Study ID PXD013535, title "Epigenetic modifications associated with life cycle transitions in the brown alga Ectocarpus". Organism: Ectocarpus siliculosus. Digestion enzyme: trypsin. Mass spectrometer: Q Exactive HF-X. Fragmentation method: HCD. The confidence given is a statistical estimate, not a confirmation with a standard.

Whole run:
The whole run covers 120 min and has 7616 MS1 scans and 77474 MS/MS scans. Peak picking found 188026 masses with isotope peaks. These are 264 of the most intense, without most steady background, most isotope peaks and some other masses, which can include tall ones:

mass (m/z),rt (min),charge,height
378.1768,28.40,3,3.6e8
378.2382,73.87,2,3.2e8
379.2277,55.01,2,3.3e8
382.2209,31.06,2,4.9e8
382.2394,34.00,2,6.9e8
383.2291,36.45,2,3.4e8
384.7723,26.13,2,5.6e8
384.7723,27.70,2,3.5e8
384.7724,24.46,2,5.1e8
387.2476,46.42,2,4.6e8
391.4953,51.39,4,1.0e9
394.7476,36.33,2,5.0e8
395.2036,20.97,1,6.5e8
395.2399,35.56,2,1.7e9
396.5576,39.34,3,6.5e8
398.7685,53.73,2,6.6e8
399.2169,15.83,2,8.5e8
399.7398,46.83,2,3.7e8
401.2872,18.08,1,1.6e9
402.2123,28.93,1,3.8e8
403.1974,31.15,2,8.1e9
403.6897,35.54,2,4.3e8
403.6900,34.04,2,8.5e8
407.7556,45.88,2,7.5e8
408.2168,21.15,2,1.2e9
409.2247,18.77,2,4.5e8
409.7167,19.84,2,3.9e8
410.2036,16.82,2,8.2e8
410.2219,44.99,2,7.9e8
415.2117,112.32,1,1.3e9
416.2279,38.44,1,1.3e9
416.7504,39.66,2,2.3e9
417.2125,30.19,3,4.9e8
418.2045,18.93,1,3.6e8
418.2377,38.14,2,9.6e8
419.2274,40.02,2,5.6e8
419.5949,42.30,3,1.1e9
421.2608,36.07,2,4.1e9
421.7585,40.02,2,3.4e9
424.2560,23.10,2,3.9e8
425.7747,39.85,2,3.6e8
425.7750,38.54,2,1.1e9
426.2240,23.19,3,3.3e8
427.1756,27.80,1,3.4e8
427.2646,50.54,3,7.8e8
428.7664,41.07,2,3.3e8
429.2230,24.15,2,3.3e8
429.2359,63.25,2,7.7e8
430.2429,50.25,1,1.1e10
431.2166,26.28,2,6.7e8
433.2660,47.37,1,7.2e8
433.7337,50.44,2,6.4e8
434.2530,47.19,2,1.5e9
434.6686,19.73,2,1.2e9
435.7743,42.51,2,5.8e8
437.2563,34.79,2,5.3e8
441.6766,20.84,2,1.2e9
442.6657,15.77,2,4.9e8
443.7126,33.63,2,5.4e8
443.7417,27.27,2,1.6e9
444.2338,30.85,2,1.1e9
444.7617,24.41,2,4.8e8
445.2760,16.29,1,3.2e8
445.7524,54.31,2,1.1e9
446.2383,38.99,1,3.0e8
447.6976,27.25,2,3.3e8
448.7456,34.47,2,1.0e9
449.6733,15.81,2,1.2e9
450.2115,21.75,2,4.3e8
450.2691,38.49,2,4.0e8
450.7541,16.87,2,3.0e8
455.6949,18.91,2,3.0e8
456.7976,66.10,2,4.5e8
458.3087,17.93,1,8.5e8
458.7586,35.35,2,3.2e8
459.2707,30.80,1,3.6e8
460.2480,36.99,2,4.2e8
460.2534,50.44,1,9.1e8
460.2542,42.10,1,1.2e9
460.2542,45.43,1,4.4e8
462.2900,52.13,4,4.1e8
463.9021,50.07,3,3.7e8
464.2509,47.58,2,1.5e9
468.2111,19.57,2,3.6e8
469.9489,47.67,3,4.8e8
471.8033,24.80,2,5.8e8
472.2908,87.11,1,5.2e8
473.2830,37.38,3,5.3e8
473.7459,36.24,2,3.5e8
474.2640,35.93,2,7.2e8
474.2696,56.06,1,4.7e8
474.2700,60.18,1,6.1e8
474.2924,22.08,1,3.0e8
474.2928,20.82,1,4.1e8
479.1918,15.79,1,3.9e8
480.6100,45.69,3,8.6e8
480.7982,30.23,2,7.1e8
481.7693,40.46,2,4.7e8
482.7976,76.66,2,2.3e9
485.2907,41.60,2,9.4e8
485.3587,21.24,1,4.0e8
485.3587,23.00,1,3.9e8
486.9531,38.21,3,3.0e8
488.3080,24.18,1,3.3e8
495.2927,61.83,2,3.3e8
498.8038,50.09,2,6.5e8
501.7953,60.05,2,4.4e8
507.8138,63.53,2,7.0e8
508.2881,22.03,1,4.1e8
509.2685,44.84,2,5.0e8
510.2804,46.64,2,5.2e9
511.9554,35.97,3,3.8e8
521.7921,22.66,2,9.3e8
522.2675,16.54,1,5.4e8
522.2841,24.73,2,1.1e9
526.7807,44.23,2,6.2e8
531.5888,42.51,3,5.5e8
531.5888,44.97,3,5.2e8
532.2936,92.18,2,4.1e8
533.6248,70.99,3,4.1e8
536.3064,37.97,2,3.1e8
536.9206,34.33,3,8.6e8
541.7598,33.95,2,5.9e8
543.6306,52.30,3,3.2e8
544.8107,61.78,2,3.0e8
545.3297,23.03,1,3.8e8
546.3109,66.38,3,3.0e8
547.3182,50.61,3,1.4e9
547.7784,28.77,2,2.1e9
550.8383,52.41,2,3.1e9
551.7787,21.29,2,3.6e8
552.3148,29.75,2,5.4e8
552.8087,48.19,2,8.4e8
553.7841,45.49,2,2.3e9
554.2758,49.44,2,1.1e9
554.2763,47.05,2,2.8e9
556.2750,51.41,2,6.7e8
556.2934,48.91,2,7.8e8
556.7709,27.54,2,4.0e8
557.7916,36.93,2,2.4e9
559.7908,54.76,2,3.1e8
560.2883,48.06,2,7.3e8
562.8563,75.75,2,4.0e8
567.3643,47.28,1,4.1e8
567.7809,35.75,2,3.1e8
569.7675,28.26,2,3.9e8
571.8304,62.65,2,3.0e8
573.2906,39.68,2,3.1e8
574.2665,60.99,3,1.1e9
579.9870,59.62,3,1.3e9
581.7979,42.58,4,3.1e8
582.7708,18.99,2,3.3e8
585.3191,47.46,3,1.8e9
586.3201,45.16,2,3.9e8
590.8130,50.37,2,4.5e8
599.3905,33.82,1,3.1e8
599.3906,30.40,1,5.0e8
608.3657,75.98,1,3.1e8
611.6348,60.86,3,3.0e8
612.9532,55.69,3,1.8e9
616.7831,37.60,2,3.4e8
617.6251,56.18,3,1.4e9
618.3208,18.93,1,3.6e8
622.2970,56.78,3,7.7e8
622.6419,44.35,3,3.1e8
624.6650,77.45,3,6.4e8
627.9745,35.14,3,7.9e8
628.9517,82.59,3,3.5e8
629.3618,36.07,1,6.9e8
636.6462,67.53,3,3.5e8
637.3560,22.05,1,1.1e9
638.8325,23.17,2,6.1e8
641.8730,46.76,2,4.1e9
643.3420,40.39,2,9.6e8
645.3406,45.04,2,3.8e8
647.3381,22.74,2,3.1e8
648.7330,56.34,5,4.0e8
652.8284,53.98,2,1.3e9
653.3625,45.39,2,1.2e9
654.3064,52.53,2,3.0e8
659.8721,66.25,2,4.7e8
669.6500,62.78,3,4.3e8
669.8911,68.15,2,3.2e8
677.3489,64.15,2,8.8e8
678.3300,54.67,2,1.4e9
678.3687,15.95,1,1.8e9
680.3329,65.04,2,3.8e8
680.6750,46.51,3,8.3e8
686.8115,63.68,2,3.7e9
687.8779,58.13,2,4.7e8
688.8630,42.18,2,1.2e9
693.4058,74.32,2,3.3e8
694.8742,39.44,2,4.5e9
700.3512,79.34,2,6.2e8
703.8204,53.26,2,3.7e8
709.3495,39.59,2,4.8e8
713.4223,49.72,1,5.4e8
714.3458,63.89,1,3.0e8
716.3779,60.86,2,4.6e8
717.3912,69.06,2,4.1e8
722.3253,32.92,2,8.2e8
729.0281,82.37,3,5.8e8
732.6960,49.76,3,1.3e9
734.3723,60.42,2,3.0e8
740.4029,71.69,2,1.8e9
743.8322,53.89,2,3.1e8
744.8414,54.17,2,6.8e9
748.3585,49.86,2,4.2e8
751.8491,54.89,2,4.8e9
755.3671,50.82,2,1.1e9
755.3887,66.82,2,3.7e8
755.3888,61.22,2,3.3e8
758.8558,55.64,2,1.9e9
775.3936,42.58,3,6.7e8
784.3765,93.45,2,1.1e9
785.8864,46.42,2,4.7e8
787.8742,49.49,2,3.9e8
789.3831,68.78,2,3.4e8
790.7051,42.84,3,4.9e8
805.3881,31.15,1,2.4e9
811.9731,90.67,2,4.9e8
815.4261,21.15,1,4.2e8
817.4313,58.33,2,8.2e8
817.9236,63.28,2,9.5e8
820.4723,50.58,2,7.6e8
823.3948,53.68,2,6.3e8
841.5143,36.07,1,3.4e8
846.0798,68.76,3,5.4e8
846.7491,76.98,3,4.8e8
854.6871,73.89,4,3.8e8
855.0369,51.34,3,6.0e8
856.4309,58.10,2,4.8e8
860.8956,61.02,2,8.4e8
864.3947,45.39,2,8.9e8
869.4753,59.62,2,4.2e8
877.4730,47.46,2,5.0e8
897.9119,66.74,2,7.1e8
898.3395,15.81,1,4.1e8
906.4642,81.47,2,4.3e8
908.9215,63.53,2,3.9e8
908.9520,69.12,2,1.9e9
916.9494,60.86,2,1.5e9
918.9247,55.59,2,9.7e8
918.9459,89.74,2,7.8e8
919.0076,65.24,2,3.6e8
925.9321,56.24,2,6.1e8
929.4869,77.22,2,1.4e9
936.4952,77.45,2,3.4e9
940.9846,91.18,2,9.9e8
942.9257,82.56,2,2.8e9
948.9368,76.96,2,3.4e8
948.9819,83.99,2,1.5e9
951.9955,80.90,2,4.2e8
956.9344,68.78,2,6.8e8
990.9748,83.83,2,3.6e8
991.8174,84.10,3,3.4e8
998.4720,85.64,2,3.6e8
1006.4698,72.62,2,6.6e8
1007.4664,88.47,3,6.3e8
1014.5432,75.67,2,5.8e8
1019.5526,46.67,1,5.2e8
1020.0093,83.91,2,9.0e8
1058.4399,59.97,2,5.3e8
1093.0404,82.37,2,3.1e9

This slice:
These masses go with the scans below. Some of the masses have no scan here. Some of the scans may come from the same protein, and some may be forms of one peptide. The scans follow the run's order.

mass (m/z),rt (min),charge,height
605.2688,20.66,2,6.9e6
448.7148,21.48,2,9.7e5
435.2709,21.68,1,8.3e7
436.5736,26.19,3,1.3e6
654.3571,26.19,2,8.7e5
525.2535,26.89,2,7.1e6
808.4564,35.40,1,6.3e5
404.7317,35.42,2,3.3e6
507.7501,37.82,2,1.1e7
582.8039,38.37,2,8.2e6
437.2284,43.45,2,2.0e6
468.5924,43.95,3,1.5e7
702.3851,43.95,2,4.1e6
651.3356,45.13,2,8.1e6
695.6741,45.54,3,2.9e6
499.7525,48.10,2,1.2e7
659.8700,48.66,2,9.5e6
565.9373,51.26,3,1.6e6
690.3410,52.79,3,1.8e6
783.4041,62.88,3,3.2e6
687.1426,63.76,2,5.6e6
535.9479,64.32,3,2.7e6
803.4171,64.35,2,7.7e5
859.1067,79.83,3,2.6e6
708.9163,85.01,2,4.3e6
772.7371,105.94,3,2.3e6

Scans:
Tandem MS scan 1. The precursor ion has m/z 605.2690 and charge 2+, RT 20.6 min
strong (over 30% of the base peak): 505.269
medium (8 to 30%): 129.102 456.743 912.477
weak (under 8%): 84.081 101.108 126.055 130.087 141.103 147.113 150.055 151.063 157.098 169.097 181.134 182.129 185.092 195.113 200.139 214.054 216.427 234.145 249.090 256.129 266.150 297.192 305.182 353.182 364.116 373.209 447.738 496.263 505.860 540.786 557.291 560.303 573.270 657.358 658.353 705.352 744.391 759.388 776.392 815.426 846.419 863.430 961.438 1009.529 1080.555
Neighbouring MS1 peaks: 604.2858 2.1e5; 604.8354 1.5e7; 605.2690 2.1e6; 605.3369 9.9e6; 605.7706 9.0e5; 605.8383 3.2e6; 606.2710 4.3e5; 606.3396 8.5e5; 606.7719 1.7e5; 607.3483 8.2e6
What each peak is:
- 147.11: y1
- 373.21: y3
- 557.29: y5
- 658.35: y6
- 759.39: y7
- 846.42: y8
- 961.44: y9
- 249.09: b2
- 364.12: b3
- 129.10: y1-18
- 130.09: y1-17
- 185.09: b2-64
- 573.27: parent-64^2
- 84.08: K-17 immonium
- 101.11: K immonium
Suggested sequence: TM[Oxidation]DSTTPSPEK
Confidence: 0.90
Not ruled out: none
Protein: Proteasome subunit alpha type (Esi_0056_0116, D8LQ20)
Probable second peptide in the scan: KAPPASPPSAASK/2 at m/z 604.84, with b2 200.14, y2 234.15, b3 297.19, y3 305.18, y6 560.30, y7 657.36, y8 744.39, y9 815.43, y10 912.48, y11 1009.53

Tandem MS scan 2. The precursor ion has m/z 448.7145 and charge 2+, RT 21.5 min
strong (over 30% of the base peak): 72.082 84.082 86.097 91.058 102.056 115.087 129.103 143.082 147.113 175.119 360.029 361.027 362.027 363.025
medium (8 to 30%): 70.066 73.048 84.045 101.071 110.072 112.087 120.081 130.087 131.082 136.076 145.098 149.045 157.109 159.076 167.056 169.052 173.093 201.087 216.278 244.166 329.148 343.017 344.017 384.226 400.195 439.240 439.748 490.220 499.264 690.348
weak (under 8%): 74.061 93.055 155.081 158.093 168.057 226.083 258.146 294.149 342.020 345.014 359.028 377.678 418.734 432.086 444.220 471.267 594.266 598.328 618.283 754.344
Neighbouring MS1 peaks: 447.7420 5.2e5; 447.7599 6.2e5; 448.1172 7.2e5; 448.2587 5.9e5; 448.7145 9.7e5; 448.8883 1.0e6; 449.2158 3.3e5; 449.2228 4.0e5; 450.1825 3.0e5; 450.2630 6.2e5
What each peak is:
- 147.11: y1
- 294.15: y2
- 754.34: y6
- 377.68: y6^2
- 143.08: b2
- 129.10: y1-18
- 130.09: y1-17
- 690.35: y6-64
- 115.09: a2
- 84.05: E-18 immonium
- 84.08: K-17 immonium
- 86.10: L/I immonium
- 102.06: E immonium
Suggested sequence: AAAEM[Oxidation]LM[Oxidation]K
Confidence: 0.90
Not ruled out: none
Protein: Short-chain dehydrogenase/reductase SDR (Esi_0060_0069, D8LQS3)
Probable second peptide in the scan: RGDAVVEQGEER/3 at m/z 448.89, with y1 175.12, b4 400.20, b5 499.26, b6 598.33, y5 618.28

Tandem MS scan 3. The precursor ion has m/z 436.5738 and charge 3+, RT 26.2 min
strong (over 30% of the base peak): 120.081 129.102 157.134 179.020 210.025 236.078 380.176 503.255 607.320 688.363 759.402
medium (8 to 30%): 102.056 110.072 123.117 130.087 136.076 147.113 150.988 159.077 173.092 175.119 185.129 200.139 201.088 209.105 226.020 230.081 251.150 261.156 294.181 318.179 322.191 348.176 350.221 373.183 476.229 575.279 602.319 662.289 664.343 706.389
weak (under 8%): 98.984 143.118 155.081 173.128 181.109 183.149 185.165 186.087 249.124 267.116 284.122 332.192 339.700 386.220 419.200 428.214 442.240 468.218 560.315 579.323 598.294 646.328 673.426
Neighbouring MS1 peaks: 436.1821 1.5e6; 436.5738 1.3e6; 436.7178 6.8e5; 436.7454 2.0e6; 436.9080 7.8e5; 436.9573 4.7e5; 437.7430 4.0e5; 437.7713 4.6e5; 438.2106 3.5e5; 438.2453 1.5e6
What each peak is:
- 147.11: y1
- 261.16: y2
- 318.18: y3
- 503.26: y5
- 602.32: y6
- 350.22: b3
- 607.32: b6
- 706.39: b7
- 129.10: y1-18
- 130.09: y1-17
- 185.17: a2
- 579.32: a6
- 102.06: E immonium
- 110.07: H immonium
Suggested sequence: VLHAGEVVGQGNK
Confidence: 0.99
Not ruled out: none
Protein: Fe2OG dioxygenase domain-containing protein (Esi_0007_0130, D8LRR7)
Probable second peptide in the scan: IAINEANK/2 at m/z 436.75, with b2 185.13, y3 332.19, y5 575.28, y6 688.36, y7 759.40

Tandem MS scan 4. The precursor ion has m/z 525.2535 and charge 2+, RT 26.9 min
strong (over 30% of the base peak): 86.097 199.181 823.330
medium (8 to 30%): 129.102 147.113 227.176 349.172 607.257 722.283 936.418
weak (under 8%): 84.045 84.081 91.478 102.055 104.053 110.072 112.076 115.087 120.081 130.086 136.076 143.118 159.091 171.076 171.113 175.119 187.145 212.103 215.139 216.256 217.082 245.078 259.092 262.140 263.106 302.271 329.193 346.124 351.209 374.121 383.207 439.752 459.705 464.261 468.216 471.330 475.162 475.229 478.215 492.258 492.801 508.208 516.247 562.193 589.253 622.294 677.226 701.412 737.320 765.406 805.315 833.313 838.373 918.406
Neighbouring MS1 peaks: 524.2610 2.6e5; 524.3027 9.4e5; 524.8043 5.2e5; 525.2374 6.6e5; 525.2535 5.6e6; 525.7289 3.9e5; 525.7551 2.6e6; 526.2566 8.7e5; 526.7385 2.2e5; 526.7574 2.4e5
What each peak is:
- 147.11: y1
- 262.14: y2
- 349.17: y3
- 478.22: y4
- 607.26: y5
- 722.28: y6
- 823.33: y7
- 936.42: y8
- 227.18: b2
- 129.10: y1-18
- 130.09: y1-17
- 805.32: y7-18
- 918.41: y8-18
- 459.71: y8-18^2
- 199.18: a2
- 516.25: parent-18^2
- 187.15: internal LT-28
- 215.14: internal LT
- 217.08: internal TD
- 245.08: internal DE
- 259.09: internal EE
- 346.12: internal TDE
- 374.12: internal DEE
- 84.05: E-18 immonium
- 84.08: K-17 immonium
- 86.10: L/I immonium
- 102.06: E immonium
Suggested sequence: ILTDEESDK
Confidence: 0.99
Not ruled out: none
Protein: Proteasome subunit alpha type (Esi_0056_0116, D8LQ20)

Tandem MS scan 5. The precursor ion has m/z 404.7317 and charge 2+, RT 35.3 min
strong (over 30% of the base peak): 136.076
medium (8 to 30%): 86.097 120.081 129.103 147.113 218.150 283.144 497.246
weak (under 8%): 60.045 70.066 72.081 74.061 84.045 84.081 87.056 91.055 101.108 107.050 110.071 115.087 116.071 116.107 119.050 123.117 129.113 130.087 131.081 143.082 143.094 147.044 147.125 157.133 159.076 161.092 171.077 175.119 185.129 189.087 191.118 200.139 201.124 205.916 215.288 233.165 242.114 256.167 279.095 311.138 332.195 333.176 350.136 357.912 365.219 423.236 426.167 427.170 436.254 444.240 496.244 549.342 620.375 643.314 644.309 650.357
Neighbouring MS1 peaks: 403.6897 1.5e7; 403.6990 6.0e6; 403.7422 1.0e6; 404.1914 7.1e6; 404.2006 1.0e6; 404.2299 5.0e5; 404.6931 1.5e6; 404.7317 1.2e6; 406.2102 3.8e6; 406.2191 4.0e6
What each peak is:
- 147.11: y1
- 218.15: y2
- 365.22: y3
- 436.25: y4
- 549.34: y5
- 620.38: y6
- 189.09: b2
- 444.24: b5
- 129.10: y1-18
- 130.09: y1-17
- 200.14: y2-18
- 201.12: y2-17
- 171.08: b2-18
- 242.11: b3-18
- 60.05: a1
- 161.09: a2
- 256.17: internal AIA
- 332.20: internal IAF
- 74.06: T immonium
- 84.08: K-17 immonium
- 86.10: L/I immonium
- 101.11: K immonium
- 120.08: F immonium
Suggested sequence: STAIAFAK
Confidence: 0.99
Not ruled out: none
Protein: Short-chain dehydrogenase/reductase SDR (Esi_0060_0069, D8LQS3)

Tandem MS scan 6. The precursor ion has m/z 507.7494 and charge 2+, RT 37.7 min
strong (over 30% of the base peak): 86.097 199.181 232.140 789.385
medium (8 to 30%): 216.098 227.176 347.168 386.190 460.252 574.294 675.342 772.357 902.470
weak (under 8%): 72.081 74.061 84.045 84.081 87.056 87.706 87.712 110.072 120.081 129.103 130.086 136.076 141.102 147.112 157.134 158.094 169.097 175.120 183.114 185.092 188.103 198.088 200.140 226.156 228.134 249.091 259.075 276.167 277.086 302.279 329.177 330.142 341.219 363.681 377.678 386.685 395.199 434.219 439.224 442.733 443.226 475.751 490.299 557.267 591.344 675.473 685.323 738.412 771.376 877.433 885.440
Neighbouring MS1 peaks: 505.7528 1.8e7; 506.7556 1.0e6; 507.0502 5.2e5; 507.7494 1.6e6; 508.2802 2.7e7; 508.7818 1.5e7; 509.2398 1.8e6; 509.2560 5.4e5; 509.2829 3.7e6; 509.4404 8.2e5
What each peak is:
- 175.12: y1
- 276.17: y2
- 490.30: y4
- 591.34: y5
- 738.41: y6
- 277.09: b2
- 158.09: y1-17
- 259.08: b2-18
- 249.09: a2
- 475.75: parent-64^2
- 74.06: T immonium
- 84.05: E-18 immonium
- 86.10: L/I immonium
- 120.08: F immonium
Suggested sequence: M[Oxidation]EFTTITR
Confidence: 0.99
Not ruled out: none
Protein: Proteasome subunit alpha type (Esi_0056_0116, D8LQ20)
Probable second peptide in the scan: ILNTNIDGR/2 at m/z 508.28, with b2 227.18, y2 232.14, b3 341.22, y3 347.17, y4 460.25, y5 574.29, y6 675.34, y7 789.39, y8 902.47

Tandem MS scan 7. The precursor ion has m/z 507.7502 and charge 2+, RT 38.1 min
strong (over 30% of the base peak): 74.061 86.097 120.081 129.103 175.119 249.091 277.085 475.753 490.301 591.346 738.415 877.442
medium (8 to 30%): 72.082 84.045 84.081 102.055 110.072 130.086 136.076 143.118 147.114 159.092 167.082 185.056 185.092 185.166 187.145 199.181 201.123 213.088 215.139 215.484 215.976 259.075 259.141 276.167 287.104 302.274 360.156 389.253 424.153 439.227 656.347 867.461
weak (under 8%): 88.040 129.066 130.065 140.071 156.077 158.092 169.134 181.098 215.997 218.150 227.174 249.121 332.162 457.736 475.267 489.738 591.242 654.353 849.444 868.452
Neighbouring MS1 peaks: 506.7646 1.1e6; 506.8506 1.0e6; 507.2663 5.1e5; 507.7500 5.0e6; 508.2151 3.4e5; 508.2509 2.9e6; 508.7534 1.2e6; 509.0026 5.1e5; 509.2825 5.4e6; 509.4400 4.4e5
Same precursor as scan 6 and at about the same time. The peaks in common include that scan's b2, y1, y2, y4, y5 and y6.
What each peak is:
- 175.12: y1
- 276.17: y2
- 389.25: y3
- 490.30: y4
- 591.35: y5
- 738.42: y6
- 867.46: y7
- 277.09: b2
- 424.15: b3
- 158.09: y1-17
- 259.14: y2-17
- 849.44: y7-18
- 213.09: b2-64
- 259.08: b2-18
- 360.16: b3-64
- 249.09: a2
- 475.75: parent-64^2
- 187.15: internal TI-28
- 215.14: internal TI
- 74.06: T immonium
- 84.05: E-18 immonium
- 86.10: L/I immonium
- 102.06: E immonium
- 120.08: F immonium
Suggested sequence: M[Oxidation]EFTTITR
Confidence: 0.99
Not ruled out: none
Protein: Proteasome subunit alpha type (Esi_0056_0116, D8LQ20)

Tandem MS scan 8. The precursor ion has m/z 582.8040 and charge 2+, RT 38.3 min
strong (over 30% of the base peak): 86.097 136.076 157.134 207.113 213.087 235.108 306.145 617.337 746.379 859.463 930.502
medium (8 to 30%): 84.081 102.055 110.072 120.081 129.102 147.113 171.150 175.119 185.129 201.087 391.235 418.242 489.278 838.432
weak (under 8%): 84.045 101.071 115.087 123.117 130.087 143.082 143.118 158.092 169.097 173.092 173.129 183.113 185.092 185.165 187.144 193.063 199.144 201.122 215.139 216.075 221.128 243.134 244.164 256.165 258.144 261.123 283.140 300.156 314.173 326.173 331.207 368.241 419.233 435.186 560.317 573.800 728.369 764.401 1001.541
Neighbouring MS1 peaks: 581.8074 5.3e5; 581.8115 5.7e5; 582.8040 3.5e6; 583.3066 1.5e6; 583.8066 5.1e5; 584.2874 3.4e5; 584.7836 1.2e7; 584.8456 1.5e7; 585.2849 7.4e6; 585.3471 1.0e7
What each peak is:
- 175.12: y1
- 331.21: y3
- 418.24: y4
- 489.28: y5
- 560.32: y6
- 617.34: y7
- 746.38: y8
- 859.46: y9
- 930.50: y10
- 1001.54: y11
- 235.11: b2
- 306.15: b3
- 419.23: b4
- 158.09: y1-17
- 728.37: y8-18
- 207.11: a2
- 391.24: a4
- 573.80: parent-18^2
- 115.09: internal AA-28
- 143.08: internal AA
- 157.13: internal AI-28
- 185.13: internal AI
- 215.14: internal IE-28
- 243.13: internal IE
- 256.17: internal AAI
- 300.16: internal IEG
- 314.17: internal AIE
- 84.05: E-18 immonium
- 86.10: L/I immonium
- 102.06: E immonium
- 136.08: Y immonium
Suggested sequence: YAAIEGAASGVR
Confidence: 0.99
Not ruled out: none
Protein: Short-chain dehydrogenase/reductase SDR (Esi_0060_0069, D8LQS3)

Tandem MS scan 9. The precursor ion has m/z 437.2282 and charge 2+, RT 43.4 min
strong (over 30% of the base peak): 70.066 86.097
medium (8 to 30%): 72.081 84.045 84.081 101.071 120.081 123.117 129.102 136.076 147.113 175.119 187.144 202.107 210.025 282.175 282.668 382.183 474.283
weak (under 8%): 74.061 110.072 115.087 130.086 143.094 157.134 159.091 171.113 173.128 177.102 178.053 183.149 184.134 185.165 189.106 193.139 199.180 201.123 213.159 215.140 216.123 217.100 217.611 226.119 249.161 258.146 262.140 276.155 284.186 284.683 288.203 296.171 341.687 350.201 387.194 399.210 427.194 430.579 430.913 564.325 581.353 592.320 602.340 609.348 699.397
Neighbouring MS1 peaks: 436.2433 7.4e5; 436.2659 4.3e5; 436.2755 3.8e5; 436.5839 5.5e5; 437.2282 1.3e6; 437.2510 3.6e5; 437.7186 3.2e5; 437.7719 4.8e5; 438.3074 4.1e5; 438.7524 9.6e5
What each peak is: -
Suggested sequence: no peptide assigned

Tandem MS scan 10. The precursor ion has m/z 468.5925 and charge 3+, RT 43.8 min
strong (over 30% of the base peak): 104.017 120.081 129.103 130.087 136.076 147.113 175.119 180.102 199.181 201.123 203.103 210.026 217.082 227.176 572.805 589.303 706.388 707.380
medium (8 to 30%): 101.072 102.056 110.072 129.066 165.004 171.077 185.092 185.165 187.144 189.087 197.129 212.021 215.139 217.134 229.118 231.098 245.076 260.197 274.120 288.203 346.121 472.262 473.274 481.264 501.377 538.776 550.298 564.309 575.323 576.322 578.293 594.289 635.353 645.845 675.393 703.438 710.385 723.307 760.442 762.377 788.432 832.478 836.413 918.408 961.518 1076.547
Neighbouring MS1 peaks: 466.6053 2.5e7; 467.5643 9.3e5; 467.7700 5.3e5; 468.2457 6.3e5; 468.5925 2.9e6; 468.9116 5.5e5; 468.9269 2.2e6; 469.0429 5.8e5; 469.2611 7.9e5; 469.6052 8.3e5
Against scan 4, the neutral mass is about 354.26 Da heavier. Recurring here: scan 4's b2 and y1. Shifted by that mass: scan 4's y3 to 703.44 (y6 here), y4 to 832.48 (y7 here), y5 to 961.52 (y8 here), y6 to 1076.55 (y9 here).
What each peak is:
- 147.11: y1
- 260.20: y2
- 187.14: y3^2
- 501.38: y4
- 703.44: y6
- 832.48: y7
- 961.52: y8
- 481.26: y8^2
- 1076.55: y9
- 538.78: y9^2
- 589.30: y10^2
- 645.85: y11^2
- 227.18: b2
- 129.10: y1-18
- 130.09: y1-17
- 472.26: y8-18^2
- 199.18: a2
- 102.06: E immonium
Suggested sequence: ILTDEESDKILK
Confidence: 0.99
Not ruled out: none
Protein: Proteasome subunit alpha type (Esi_0056_0116, D8LQ20)

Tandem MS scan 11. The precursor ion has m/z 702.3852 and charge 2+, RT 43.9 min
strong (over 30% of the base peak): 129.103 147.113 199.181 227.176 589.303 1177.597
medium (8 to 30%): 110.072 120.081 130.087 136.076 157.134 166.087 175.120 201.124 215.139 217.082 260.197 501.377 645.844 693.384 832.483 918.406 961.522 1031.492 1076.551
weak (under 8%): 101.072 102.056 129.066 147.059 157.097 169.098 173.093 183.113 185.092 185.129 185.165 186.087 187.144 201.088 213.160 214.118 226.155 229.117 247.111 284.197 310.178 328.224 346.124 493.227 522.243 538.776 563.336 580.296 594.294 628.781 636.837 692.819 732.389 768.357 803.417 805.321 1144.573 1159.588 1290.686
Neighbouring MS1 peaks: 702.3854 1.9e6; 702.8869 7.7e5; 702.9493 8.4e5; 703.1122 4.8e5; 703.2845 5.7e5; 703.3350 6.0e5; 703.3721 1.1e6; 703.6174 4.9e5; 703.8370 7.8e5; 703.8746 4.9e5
Same neutral mass as scan 10, at another charge and at about the same time. Recurring here: scan 10's y2, y4, y7, y8, y9, y9^2, y10^2 and y11^2.
What each peak is:
- 147.11: y1
- 260.20: y2
- 501.38: y4
- 832.48: y7
- 961.52: y8
- 1076.55: y9
- 538.78: y9^2
- 1177.60: y10
- 589.30: y10^2
- 1290.69: y11
- 645.84: y11^2
- 227.18: b2
- 328.22: b3
- 1031.49: b9
- 1144.57: b10
- 129.10: y1-18
- 130.09: y1-17
- 1159.59: y10-18
- 580.30: y10-18^2
- 636.84: y11-18^2
- 199.18: a2
- 693.38: parent-18^2
- 187.14: internal LT-28
- 215.14: internal LT
- 217.08: internal TD
- 346.12: internal TDE
- 102.06: E immonium
Suggested sequence: ILTDEESDKILK
Confidence: 0.99
Not ruled out: none
Protein: Proteasome subunit alpha type (Esi_0056_0116, D8LQ20)

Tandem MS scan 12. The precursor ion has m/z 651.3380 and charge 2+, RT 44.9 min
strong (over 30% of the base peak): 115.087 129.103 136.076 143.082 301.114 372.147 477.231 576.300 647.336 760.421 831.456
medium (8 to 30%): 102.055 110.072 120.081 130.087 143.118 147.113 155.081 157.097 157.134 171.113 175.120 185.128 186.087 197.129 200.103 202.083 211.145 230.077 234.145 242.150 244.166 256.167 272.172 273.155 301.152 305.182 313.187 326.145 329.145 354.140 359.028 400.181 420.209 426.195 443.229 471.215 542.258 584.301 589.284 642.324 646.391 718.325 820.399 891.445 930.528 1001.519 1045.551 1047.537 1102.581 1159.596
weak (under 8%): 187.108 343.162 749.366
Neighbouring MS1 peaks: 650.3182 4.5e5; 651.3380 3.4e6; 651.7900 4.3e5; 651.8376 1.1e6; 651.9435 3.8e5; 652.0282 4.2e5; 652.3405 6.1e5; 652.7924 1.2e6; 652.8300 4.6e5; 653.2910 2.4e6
What each peak is:
- 147.11: y1
- 234.15: y2
- 305.18: y3
- 420.21: y4
- 477.23: y5
- 576.30: y6
- 647.34: y7
- 760.42: y8
- 831.46: y9
- 930.53: y10
- 1045.55: y11
- 1102.58: y12
- 1159.60: y13
- 143.08: b2
- 200.10: b3
- 372.15: b5
- 471.22: b6
- 542.26: b7
- 129.10: y1-18
- 130.09: y1-17
- 354.14: b5-18
- 115.09: a2
- 143.12: internal VA-28
- 157.10: internal VG
- 157.13: internal AL-28
- 171.11: internal VA
- 185.13: internal AL
- 186.09: internal AGG
- 230.08: internal GGD
- 256.17: internal ALA
- 301.11: internal AGGD
- 329.15: internal GGDV
- 343.16: internal GDVA
Suggested sequence: AAGGDVALAVGDASK
Confidence: 0.99
Not ruled out: none
Protein: Short-chain dehydrogenase/reductase SDR (Esi_0060_0069, D8LQS3)

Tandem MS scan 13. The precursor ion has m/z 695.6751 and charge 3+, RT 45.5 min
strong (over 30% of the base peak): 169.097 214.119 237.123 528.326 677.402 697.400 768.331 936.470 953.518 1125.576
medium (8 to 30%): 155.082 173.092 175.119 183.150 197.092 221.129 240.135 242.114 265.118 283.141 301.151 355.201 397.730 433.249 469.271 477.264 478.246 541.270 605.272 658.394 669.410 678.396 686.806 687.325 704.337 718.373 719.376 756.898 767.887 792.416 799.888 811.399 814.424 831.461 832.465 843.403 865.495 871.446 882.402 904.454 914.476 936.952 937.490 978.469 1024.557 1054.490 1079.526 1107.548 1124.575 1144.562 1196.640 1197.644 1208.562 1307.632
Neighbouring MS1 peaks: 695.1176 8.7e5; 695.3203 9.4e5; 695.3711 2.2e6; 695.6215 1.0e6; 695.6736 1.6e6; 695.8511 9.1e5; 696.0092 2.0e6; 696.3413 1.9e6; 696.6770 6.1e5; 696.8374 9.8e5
What each peak is:
- 175.12: y1
- 605.27: y5
- 768.33: y6
- 978.47: y8
- 1079.53: y9
- 1208.56: y10
- 1307.63: y11
- 799.89: y14^2
- 843.40: y15^2
- 214.12: b2
- 301.15: b3
- 1107.55: b11
- 541.27: y5-64
- 704.34: y6-64
- 914.48: y8-64
- 1144.56: y10-64
- 767.89: y14-64^2
- 811.40: y15-64^2
- 197.09: b2-17
- 283.14: b3-18
- 242.11: internal SPG
Suggested sequence: VNSVSPGHVETPIYGEM[Oxidation]PR
Confidence: 0.99
Not ruled out: none
Protein: Short-chain dehydrogenase/reductase SDR (Esi_0060_0069, D8LQS3)
Probable second peptide in the scan: LRELGQPAATSAATDVATAPAAADPQRK/4 at m/z 695.12, with y4 528.33, b6 697.40, b8 865.50, y9 953.52, y10 1024.56, y12 1196.64

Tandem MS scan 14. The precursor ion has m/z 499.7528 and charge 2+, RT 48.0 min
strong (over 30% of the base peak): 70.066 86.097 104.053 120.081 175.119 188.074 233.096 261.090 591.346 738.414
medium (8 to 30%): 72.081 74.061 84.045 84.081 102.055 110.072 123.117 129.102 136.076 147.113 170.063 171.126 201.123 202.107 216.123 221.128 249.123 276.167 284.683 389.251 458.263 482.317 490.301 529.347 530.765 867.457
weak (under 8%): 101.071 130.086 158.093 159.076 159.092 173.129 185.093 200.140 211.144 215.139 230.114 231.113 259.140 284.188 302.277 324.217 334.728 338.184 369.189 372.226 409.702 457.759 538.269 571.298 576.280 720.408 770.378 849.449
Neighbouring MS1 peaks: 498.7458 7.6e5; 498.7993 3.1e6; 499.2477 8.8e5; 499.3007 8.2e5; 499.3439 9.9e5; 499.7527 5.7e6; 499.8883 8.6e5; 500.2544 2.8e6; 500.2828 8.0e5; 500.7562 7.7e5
Against scan 6, the neutral mass is about 15.99 Da lighter. Shared peaks include scan 6's y1, y2, y4, y5 and y6. Shifted by that mass: scan 6's b2 to 261.09.
What each peak is:
- 175.12: y1
- 276.17: y2
- 389.25: y3
- 490.30: y4
- 591.35: y5
- 738.41: y6
- 867.46: y7
- 261.09: b2
- 158.09: y1-17
- 259.14: y2-17
- 372.23: y3-17
- 720.41: y6-18
- 849.45: y7-18
- 233.10: a2
- 215.14: internal TI
- 221.13: internal FT-28
- 231.11: internal FT-18
- 249.12: internal FT
- 74.06: T immonium
- 84.05: E-18 immonium
- 86.10: L/I immonium
- 102.06: E immonium
- 104.05: M immonium
- 120.08: F immonium
Suggested sequence: MEFTTITR
Confidence: 0.99
Not ruled out: none
Protein: Proteasome subunit alpha type (Esi_0056_0116, D8LQ20)

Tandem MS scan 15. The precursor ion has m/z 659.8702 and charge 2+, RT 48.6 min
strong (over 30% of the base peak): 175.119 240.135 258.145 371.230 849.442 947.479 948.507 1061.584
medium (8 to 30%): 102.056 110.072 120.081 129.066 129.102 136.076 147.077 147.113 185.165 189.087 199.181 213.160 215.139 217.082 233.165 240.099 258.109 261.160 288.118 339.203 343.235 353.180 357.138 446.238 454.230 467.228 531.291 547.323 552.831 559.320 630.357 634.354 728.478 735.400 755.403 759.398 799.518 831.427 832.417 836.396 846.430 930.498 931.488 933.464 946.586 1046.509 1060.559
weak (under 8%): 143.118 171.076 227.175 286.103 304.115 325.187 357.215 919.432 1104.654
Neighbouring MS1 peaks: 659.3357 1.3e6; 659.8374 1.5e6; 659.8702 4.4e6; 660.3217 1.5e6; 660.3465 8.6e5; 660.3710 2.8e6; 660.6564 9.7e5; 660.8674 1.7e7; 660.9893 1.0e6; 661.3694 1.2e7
What each peak is:
- 175.12: y1
- 547.32: y5
- 634.35: y6
- 735.40: y7
- 849.44: y8
- 948.51: y9
- 1061.58: y10
- 531.29: y10^2
- 258.15: b3
- 371.23: b4
- 831.43: y8-18
- 832.42: y8-17
- 930.50: y9-18
- 931.49: y9-17
- 240.14: b3-18
- 755.40: b8-17
- 343.24: a4
- 171.08: internal TS-18
- 185.17: internal IV-28
- 189.09: internal TS
- 199.18: internal II-28
- 213.16: internal IV
- 227.18: internal II
Suggested sequence: GSIIVNTSSTALR
Confidence: 0.99
Not ruled out: none
Protein: Short-chain dehydrogenase/reductase SDR (Esi_0060_0069, D8LQS3)
Probable second peptide in the scan: TDSAFANVVLKR/2 at m/z 660.87, with b2 217.08, b3 304.12, y6 728.48, y7 799.52, y8 946.59, y10 1104.65

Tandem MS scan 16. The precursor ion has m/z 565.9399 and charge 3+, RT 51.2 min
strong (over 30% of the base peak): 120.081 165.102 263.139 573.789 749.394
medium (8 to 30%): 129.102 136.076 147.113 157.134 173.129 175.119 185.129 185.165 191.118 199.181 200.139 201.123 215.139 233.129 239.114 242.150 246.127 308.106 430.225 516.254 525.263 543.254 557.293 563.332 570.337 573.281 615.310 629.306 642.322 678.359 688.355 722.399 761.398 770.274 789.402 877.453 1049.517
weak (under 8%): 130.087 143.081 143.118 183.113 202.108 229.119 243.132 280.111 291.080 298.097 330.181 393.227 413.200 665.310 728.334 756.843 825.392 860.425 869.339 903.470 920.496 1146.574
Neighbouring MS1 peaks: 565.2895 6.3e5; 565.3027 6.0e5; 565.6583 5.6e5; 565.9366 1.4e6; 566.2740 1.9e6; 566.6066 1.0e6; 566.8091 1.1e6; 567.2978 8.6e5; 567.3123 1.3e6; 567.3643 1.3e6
What each peak is: -
Suggested sequence: no peptide assigned

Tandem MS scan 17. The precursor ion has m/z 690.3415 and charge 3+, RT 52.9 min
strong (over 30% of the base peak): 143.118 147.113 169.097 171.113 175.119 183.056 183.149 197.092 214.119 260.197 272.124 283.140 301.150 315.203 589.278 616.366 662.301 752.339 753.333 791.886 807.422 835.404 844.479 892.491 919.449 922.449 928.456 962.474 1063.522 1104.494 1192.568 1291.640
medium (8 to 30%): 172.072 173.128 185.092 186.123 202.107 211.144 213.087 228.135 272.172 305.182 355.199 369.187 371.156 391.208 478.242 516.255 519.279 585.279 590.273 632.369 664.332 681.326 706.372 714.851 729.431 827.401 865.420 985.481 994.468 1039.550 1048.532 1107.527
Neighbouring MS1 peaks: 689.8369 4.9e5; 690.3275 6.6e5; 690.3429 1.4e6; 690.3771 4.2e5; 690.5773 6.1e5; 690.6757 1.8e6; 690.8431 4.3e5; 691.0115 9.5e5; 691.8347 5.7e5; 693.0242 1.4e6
Compared with scan 13, this peptide measures about 16.00 Da lighter. The peaks in common include that scan's b2, b3 and y1. Shifted by that mass: that scan's y5 to 589.28, y6 to 752.34, y8 to 962.47, y9 to 1063.52, y10 to 1192.57.
What each peak is:
- 175.12: y1
- 272.17: y2
- 202.11: y3^2
- 589.28: y5
- 752.34: y6
- 865.42: y7
- 962.47: y8
- 1063.52: y9
- 1192.57: y10
- 1291.64: y11
- 714.85: y12^2
- 791.89: y14^2
- 835.40: y15^2
- 928.46: y17^2
- 985.48: y18^2
- 214.12: b2
- 301.15: b3
- 919.45: y17-18^2
- 197.09: b2-17
- 283.14: b3-18
- 186.12: a2
- 183.15: internal PI-28
- 185.09: internal SP
- 211.14: internal PI
- 391.21: internal PGHV
Suggested sequence: VNSVSPGHVETPIYGEMPR
Confidence: 0.99
Not ruled out: none
Protein: Short-chain dehydrogenase/reductase SDR (Esi_0060_0069, D8LQS3)

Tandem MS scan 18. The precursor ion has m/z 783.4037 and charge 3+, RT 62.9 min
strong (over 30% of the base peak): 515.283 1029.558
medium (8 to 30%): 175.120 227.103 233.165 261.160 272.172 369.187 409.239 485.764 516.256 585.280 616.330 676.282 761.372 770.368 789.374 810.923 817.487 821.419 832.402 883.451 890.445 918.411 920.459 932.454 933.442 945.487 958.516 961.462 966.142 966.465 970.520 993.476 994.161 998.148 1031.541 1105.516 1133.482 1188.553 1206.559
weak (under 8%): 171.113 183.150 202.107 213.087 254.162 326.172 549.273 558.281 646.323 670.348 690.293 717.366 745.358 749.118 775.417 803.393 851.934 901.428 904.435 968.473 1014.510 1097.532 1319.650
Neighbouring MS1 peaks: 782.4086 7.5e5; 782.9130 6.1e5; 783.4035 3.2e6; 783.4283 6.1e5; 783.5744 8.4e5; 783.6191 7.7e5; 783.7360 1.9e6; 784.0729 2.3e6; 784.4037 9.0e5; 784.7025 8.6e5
What each peak is: -
Suggested sequence: unassigned

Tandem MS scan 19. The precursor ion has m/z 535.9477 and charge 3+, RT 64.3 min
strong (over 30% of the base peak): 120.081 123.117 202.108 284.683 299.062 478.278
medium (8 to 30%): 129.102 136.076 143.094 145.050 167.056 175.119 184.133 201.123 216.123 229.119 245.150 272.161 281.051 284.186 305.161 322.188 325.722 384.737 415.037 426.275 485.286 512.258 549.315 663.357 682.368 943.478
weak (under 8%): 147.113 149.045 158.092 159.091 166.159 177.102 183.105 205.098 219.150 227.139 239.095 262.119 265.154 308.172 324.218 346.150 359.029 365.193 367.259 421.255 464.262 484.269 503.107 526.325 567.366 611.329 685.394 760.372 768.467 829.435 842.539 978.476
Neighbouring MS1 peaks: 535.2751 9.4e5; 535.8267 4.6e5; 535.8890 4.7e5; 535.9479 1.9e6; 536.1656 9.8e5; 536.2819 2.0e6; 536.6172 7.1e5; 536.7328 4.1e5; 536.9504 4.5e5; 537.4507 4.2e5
What each peak is:
- 175.12: y1
- 322.19: y2
- 421.26: y3
- 478.28: y4
- 549.32: y5
- 663.36: y6
- 205.10: b2
- 262.12: b3
- 512.26: b5
- 611.33: b6
- 682.37: b7
- 829.44: b8
- 943.48: b9
- 158.09: y1-17
- 305.16: y2-17
- 760.37: y7-17
- 978.48: y9-17
- 177.10: a2
- 484.27: a5
- 308.17: internal GLH
- 365.19: internal GGLH
- 120.08: F immonium
Suggested sequence: FGGLHVAFNNAGVFR
Confidence: 0.99
Not ruled out: none
Protein: Short-chain dehydrogenase/reductase SDR (Esi_0060_0069, D8LQS3)

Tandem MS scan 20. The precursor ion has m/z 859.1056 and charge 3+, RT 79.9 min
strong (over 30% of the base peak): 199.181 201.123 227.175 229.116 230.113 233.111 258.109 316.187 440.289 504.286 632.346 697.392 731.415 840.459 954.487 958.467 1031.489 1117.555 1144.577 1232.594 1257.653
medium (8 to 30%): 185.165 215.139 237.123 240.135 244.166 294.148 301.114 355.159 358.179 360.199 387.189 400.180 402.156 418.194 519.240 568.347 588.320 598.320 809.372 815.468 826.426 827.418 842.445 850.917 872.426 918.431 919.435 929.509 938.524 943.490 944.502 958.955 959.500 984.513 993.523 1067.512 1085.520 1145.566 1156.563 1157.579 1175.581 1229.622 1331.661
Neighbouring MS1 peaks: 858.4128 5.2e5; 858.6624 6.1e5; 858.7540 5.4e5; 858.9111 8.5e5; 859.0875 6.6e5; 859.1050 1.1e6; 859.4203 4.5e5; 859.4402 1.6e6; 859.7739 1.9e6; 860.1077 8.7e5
Against scan 11, this peptide measures about 1171.54 Da heavier. The peaks in common include scan 11's b2, b9 and b10.
What each peak is:
- 233.11: y2
- 418.19: y4
- 519.24: y5
- 227.18: b2
- 1031.49: b9
- 1144.58: b10
- 1257.65: b11
- 993.52: b18^2
- 1229.62: b23^2
- 400.18: y4-18
- 984.51: b18-18^2
- 199.18: a2
- 301.11: internal QGD
Suggested sequence: ILTDEESDKILKEVAAETATQGDV
Confidence: 0.90
Not ruled out: none
Protein: Proteasome subunit alpha type (Esi_0056_0116, D8LQ20)

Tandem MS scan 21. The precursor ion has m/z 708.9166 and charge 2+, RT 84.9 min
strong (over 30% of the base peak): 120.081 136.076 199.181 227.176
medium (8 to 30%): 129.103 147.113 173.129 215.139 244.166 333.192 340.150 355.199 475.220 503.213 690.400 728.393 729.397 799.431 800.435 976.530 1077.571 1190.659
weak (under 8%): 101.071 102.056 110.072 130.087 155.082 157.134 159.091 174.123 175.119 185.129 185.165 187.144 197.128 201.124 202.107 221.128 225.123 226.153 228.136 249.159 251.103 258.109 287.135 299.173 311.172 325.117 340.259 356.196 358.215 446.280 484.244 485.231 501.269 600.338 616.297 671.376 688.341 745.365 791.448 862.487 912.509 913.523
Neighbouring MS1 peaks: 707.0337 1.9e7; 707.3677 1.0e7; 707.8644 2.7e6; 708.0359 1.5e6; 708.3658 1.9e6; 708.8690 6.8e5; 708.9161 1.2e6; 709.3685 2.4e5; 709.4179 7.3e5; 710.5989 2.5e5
What each peak is:
- 147.11: y1
- 333.19: y2
- 446.28: y3
- 690.40: y5
- 791.45: y6
- 862.49: y7
- 976.53: y8
- 1077.57: y9
- 1190.66: y10
- 227.18: b2
- 340.26: b3
- 129.10: y1-18
- 130.09: y1-17
- 199.18: a2
- 287.14: internal TNA
- 358.22: internal PFL
- 120.08: F immonium
- 159.09: W immonium
Suggested sequence: LILTNATPFLWK
Confidence: 0.99
Not ruled out: none
Protein: Phosphatidylinositol-specific phospholipase C X domain-containing protein (Esi_0062_0033, D8LR29)

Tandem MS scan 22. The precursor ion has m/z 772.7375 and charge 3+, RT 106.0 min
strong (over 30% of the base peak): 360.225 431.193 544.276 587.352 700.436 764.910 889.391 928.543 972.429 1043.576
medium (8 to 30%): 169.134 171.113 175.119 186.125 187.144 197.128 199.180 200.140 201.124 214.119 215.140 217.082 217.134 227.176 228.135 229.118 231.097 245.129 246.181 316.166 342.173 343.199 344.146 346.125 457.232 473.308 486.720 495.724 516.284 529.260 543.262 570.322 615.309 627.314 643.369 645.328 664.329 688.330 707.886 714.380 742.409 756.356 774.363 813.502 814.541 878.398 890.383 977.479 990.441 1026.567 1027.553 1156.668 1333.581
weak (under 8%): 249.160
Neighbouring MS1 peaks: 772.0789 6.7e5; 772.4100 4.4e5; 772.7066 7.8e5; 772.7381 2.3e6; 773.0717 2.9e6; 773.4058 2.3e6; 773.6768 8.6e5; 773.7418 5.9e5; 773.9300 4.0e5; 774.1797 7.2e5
What each peak is:
- 246.18: y2
- 360.23: y3
- 473.31: y4
- 587.35: y5
- 700.44: y6
- 928.54: y8
- 1043.58: y9
- 1156.67: y10
- 171.11: b2
- 714.38: b7
- 343.20: y3-17
- 570.32: y5-17
- 316.17: internal PFA
- 344.15: internal IDD
- 346.13: internal TED
- 431.19: internal PFAD
- 457.23: internal IDDL
- 544.28: internal PFADI
- 645.33: internal PFADIT
Suggested sequence: AVPFADITEDTIDDLLNINVK
Confidence: 0.99
Not ruled out: none
Protein: Short-chain dehydrogenase/reductase SDR (Esi_0060_0069, D8LQS3)

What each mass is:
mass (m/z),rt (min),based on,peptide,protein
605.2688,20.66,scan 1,TM[Oxidation]DSTTPSPEK,Proteasome subunit alpha type (D8LQ20)
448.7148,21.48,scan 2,AAAEM[Oxidation]LM[Oxidation]K,Short-chain dehydrogenase/reductase SDR (D8LQS3)
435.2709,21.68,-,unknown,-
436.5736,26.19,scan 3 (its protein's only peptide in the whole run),VLHAGEVVGQGNK,Fe2OG dioxygenase domain-containing protein (D8LRR7) (rests on one peptide)
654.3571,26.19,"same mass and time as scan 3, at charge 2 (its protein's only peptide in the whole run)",VLHAGEVVGQGNK,Fe2OG dioxygenase domain-containing protein (D8LRR7) (rests on one peptide)
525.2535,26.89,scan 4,ILTDEESDK,Proteasome subunit alpha type (D8LQ20)
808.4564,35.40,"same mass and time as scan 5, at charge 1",STAIAFAK,Short-chain dehydrogenase/reductase SDR (D8LQS3)
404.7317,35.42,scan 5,STAIAFAK,Short-chain dehydrogenase/reductase SDR (D8LQS3)
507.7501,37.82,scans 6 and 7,M[Oxidation]EFTTITR,Proteasome subunit alpha type (D8LQ20)
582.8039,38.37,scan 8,YAAIEGAASGVR,Short-chain dehydrogenase/reductase SDR (D8LQS3)
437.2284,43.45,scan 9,unknown,-
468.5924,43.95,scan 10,ILTDEESDKILK,Proteasome subunit alpha type (D8LQ20)
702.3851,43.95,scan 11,ILTDEESDKILK,Proteasome subunit alpha type (D8LQ20)
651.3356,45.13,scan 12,AAGGDVALAVGDASK,Short-chain dehydrogenase/reductase SDR (D8LQS3)
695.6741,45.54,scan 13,VNSVSPGHVETPIYGEM[Oxidation]PR,Short-chain dehydrogenase/reductase SDR (D8LQS3)
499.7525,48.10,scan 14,MEFTTITR,Proteasome subunit alpha type (D8LQ20)
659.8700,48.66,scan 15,GSIIVNTSSTALR,Short-chain dehydrogenase/reductase SDR (D8LQS3)
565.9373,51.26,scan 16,unknown,-
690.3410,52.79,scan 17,VNSVSPGHVETPIYGEMPR,Short-chain dehydrogenase/reductase SDR (D8LQS3)
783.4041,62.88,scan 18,unknown,-
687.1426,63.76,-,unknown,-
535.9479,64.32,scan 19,FGGLHVAFNNAGVFR,Short-chain dehydrogenase/reductase SDR (D8LQS3)
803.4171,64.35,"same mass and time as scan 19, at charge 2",FGGLHVAFNNAGVFR,Short-chain dehydrogenase/reductase SDR (D8LQS3)
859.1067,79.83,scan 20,ILTDEESDKILKEVAAETATQGDV,Proteasome subunit alpha type (D8LQ20)
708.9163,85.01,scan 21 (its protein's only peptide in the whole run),LILTNATPFLWK,Phosphatidylinositol-specific phospholipase C X domain-containing protein (D8LR29) (rests on one peptide)
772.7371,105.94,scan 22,AVPFADITEDTIDDLLNINVK,Short-chain dehydrogenase/reductase SDR (D8LQS3)

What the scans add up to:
- Scans 1, 4, 6, 7, 10, 11, 14 and 20: 5 peptides of Proteasome subunit alpha type (Esi_0056_0116, D8LQ20). These scans cover residues 199-217 and 226-249 of its 249 residues.
- Scans 2, 5, 8, 12, 13, 15, 17, 19 and 22: 8 peptides of Short-chain dehydrogenase/reductase SDR (Esi_0060_0069, D8LQS3). These scans cover residues 20-27, 51-65, 80-115, 136-148 and 166-204 of its 256 residues.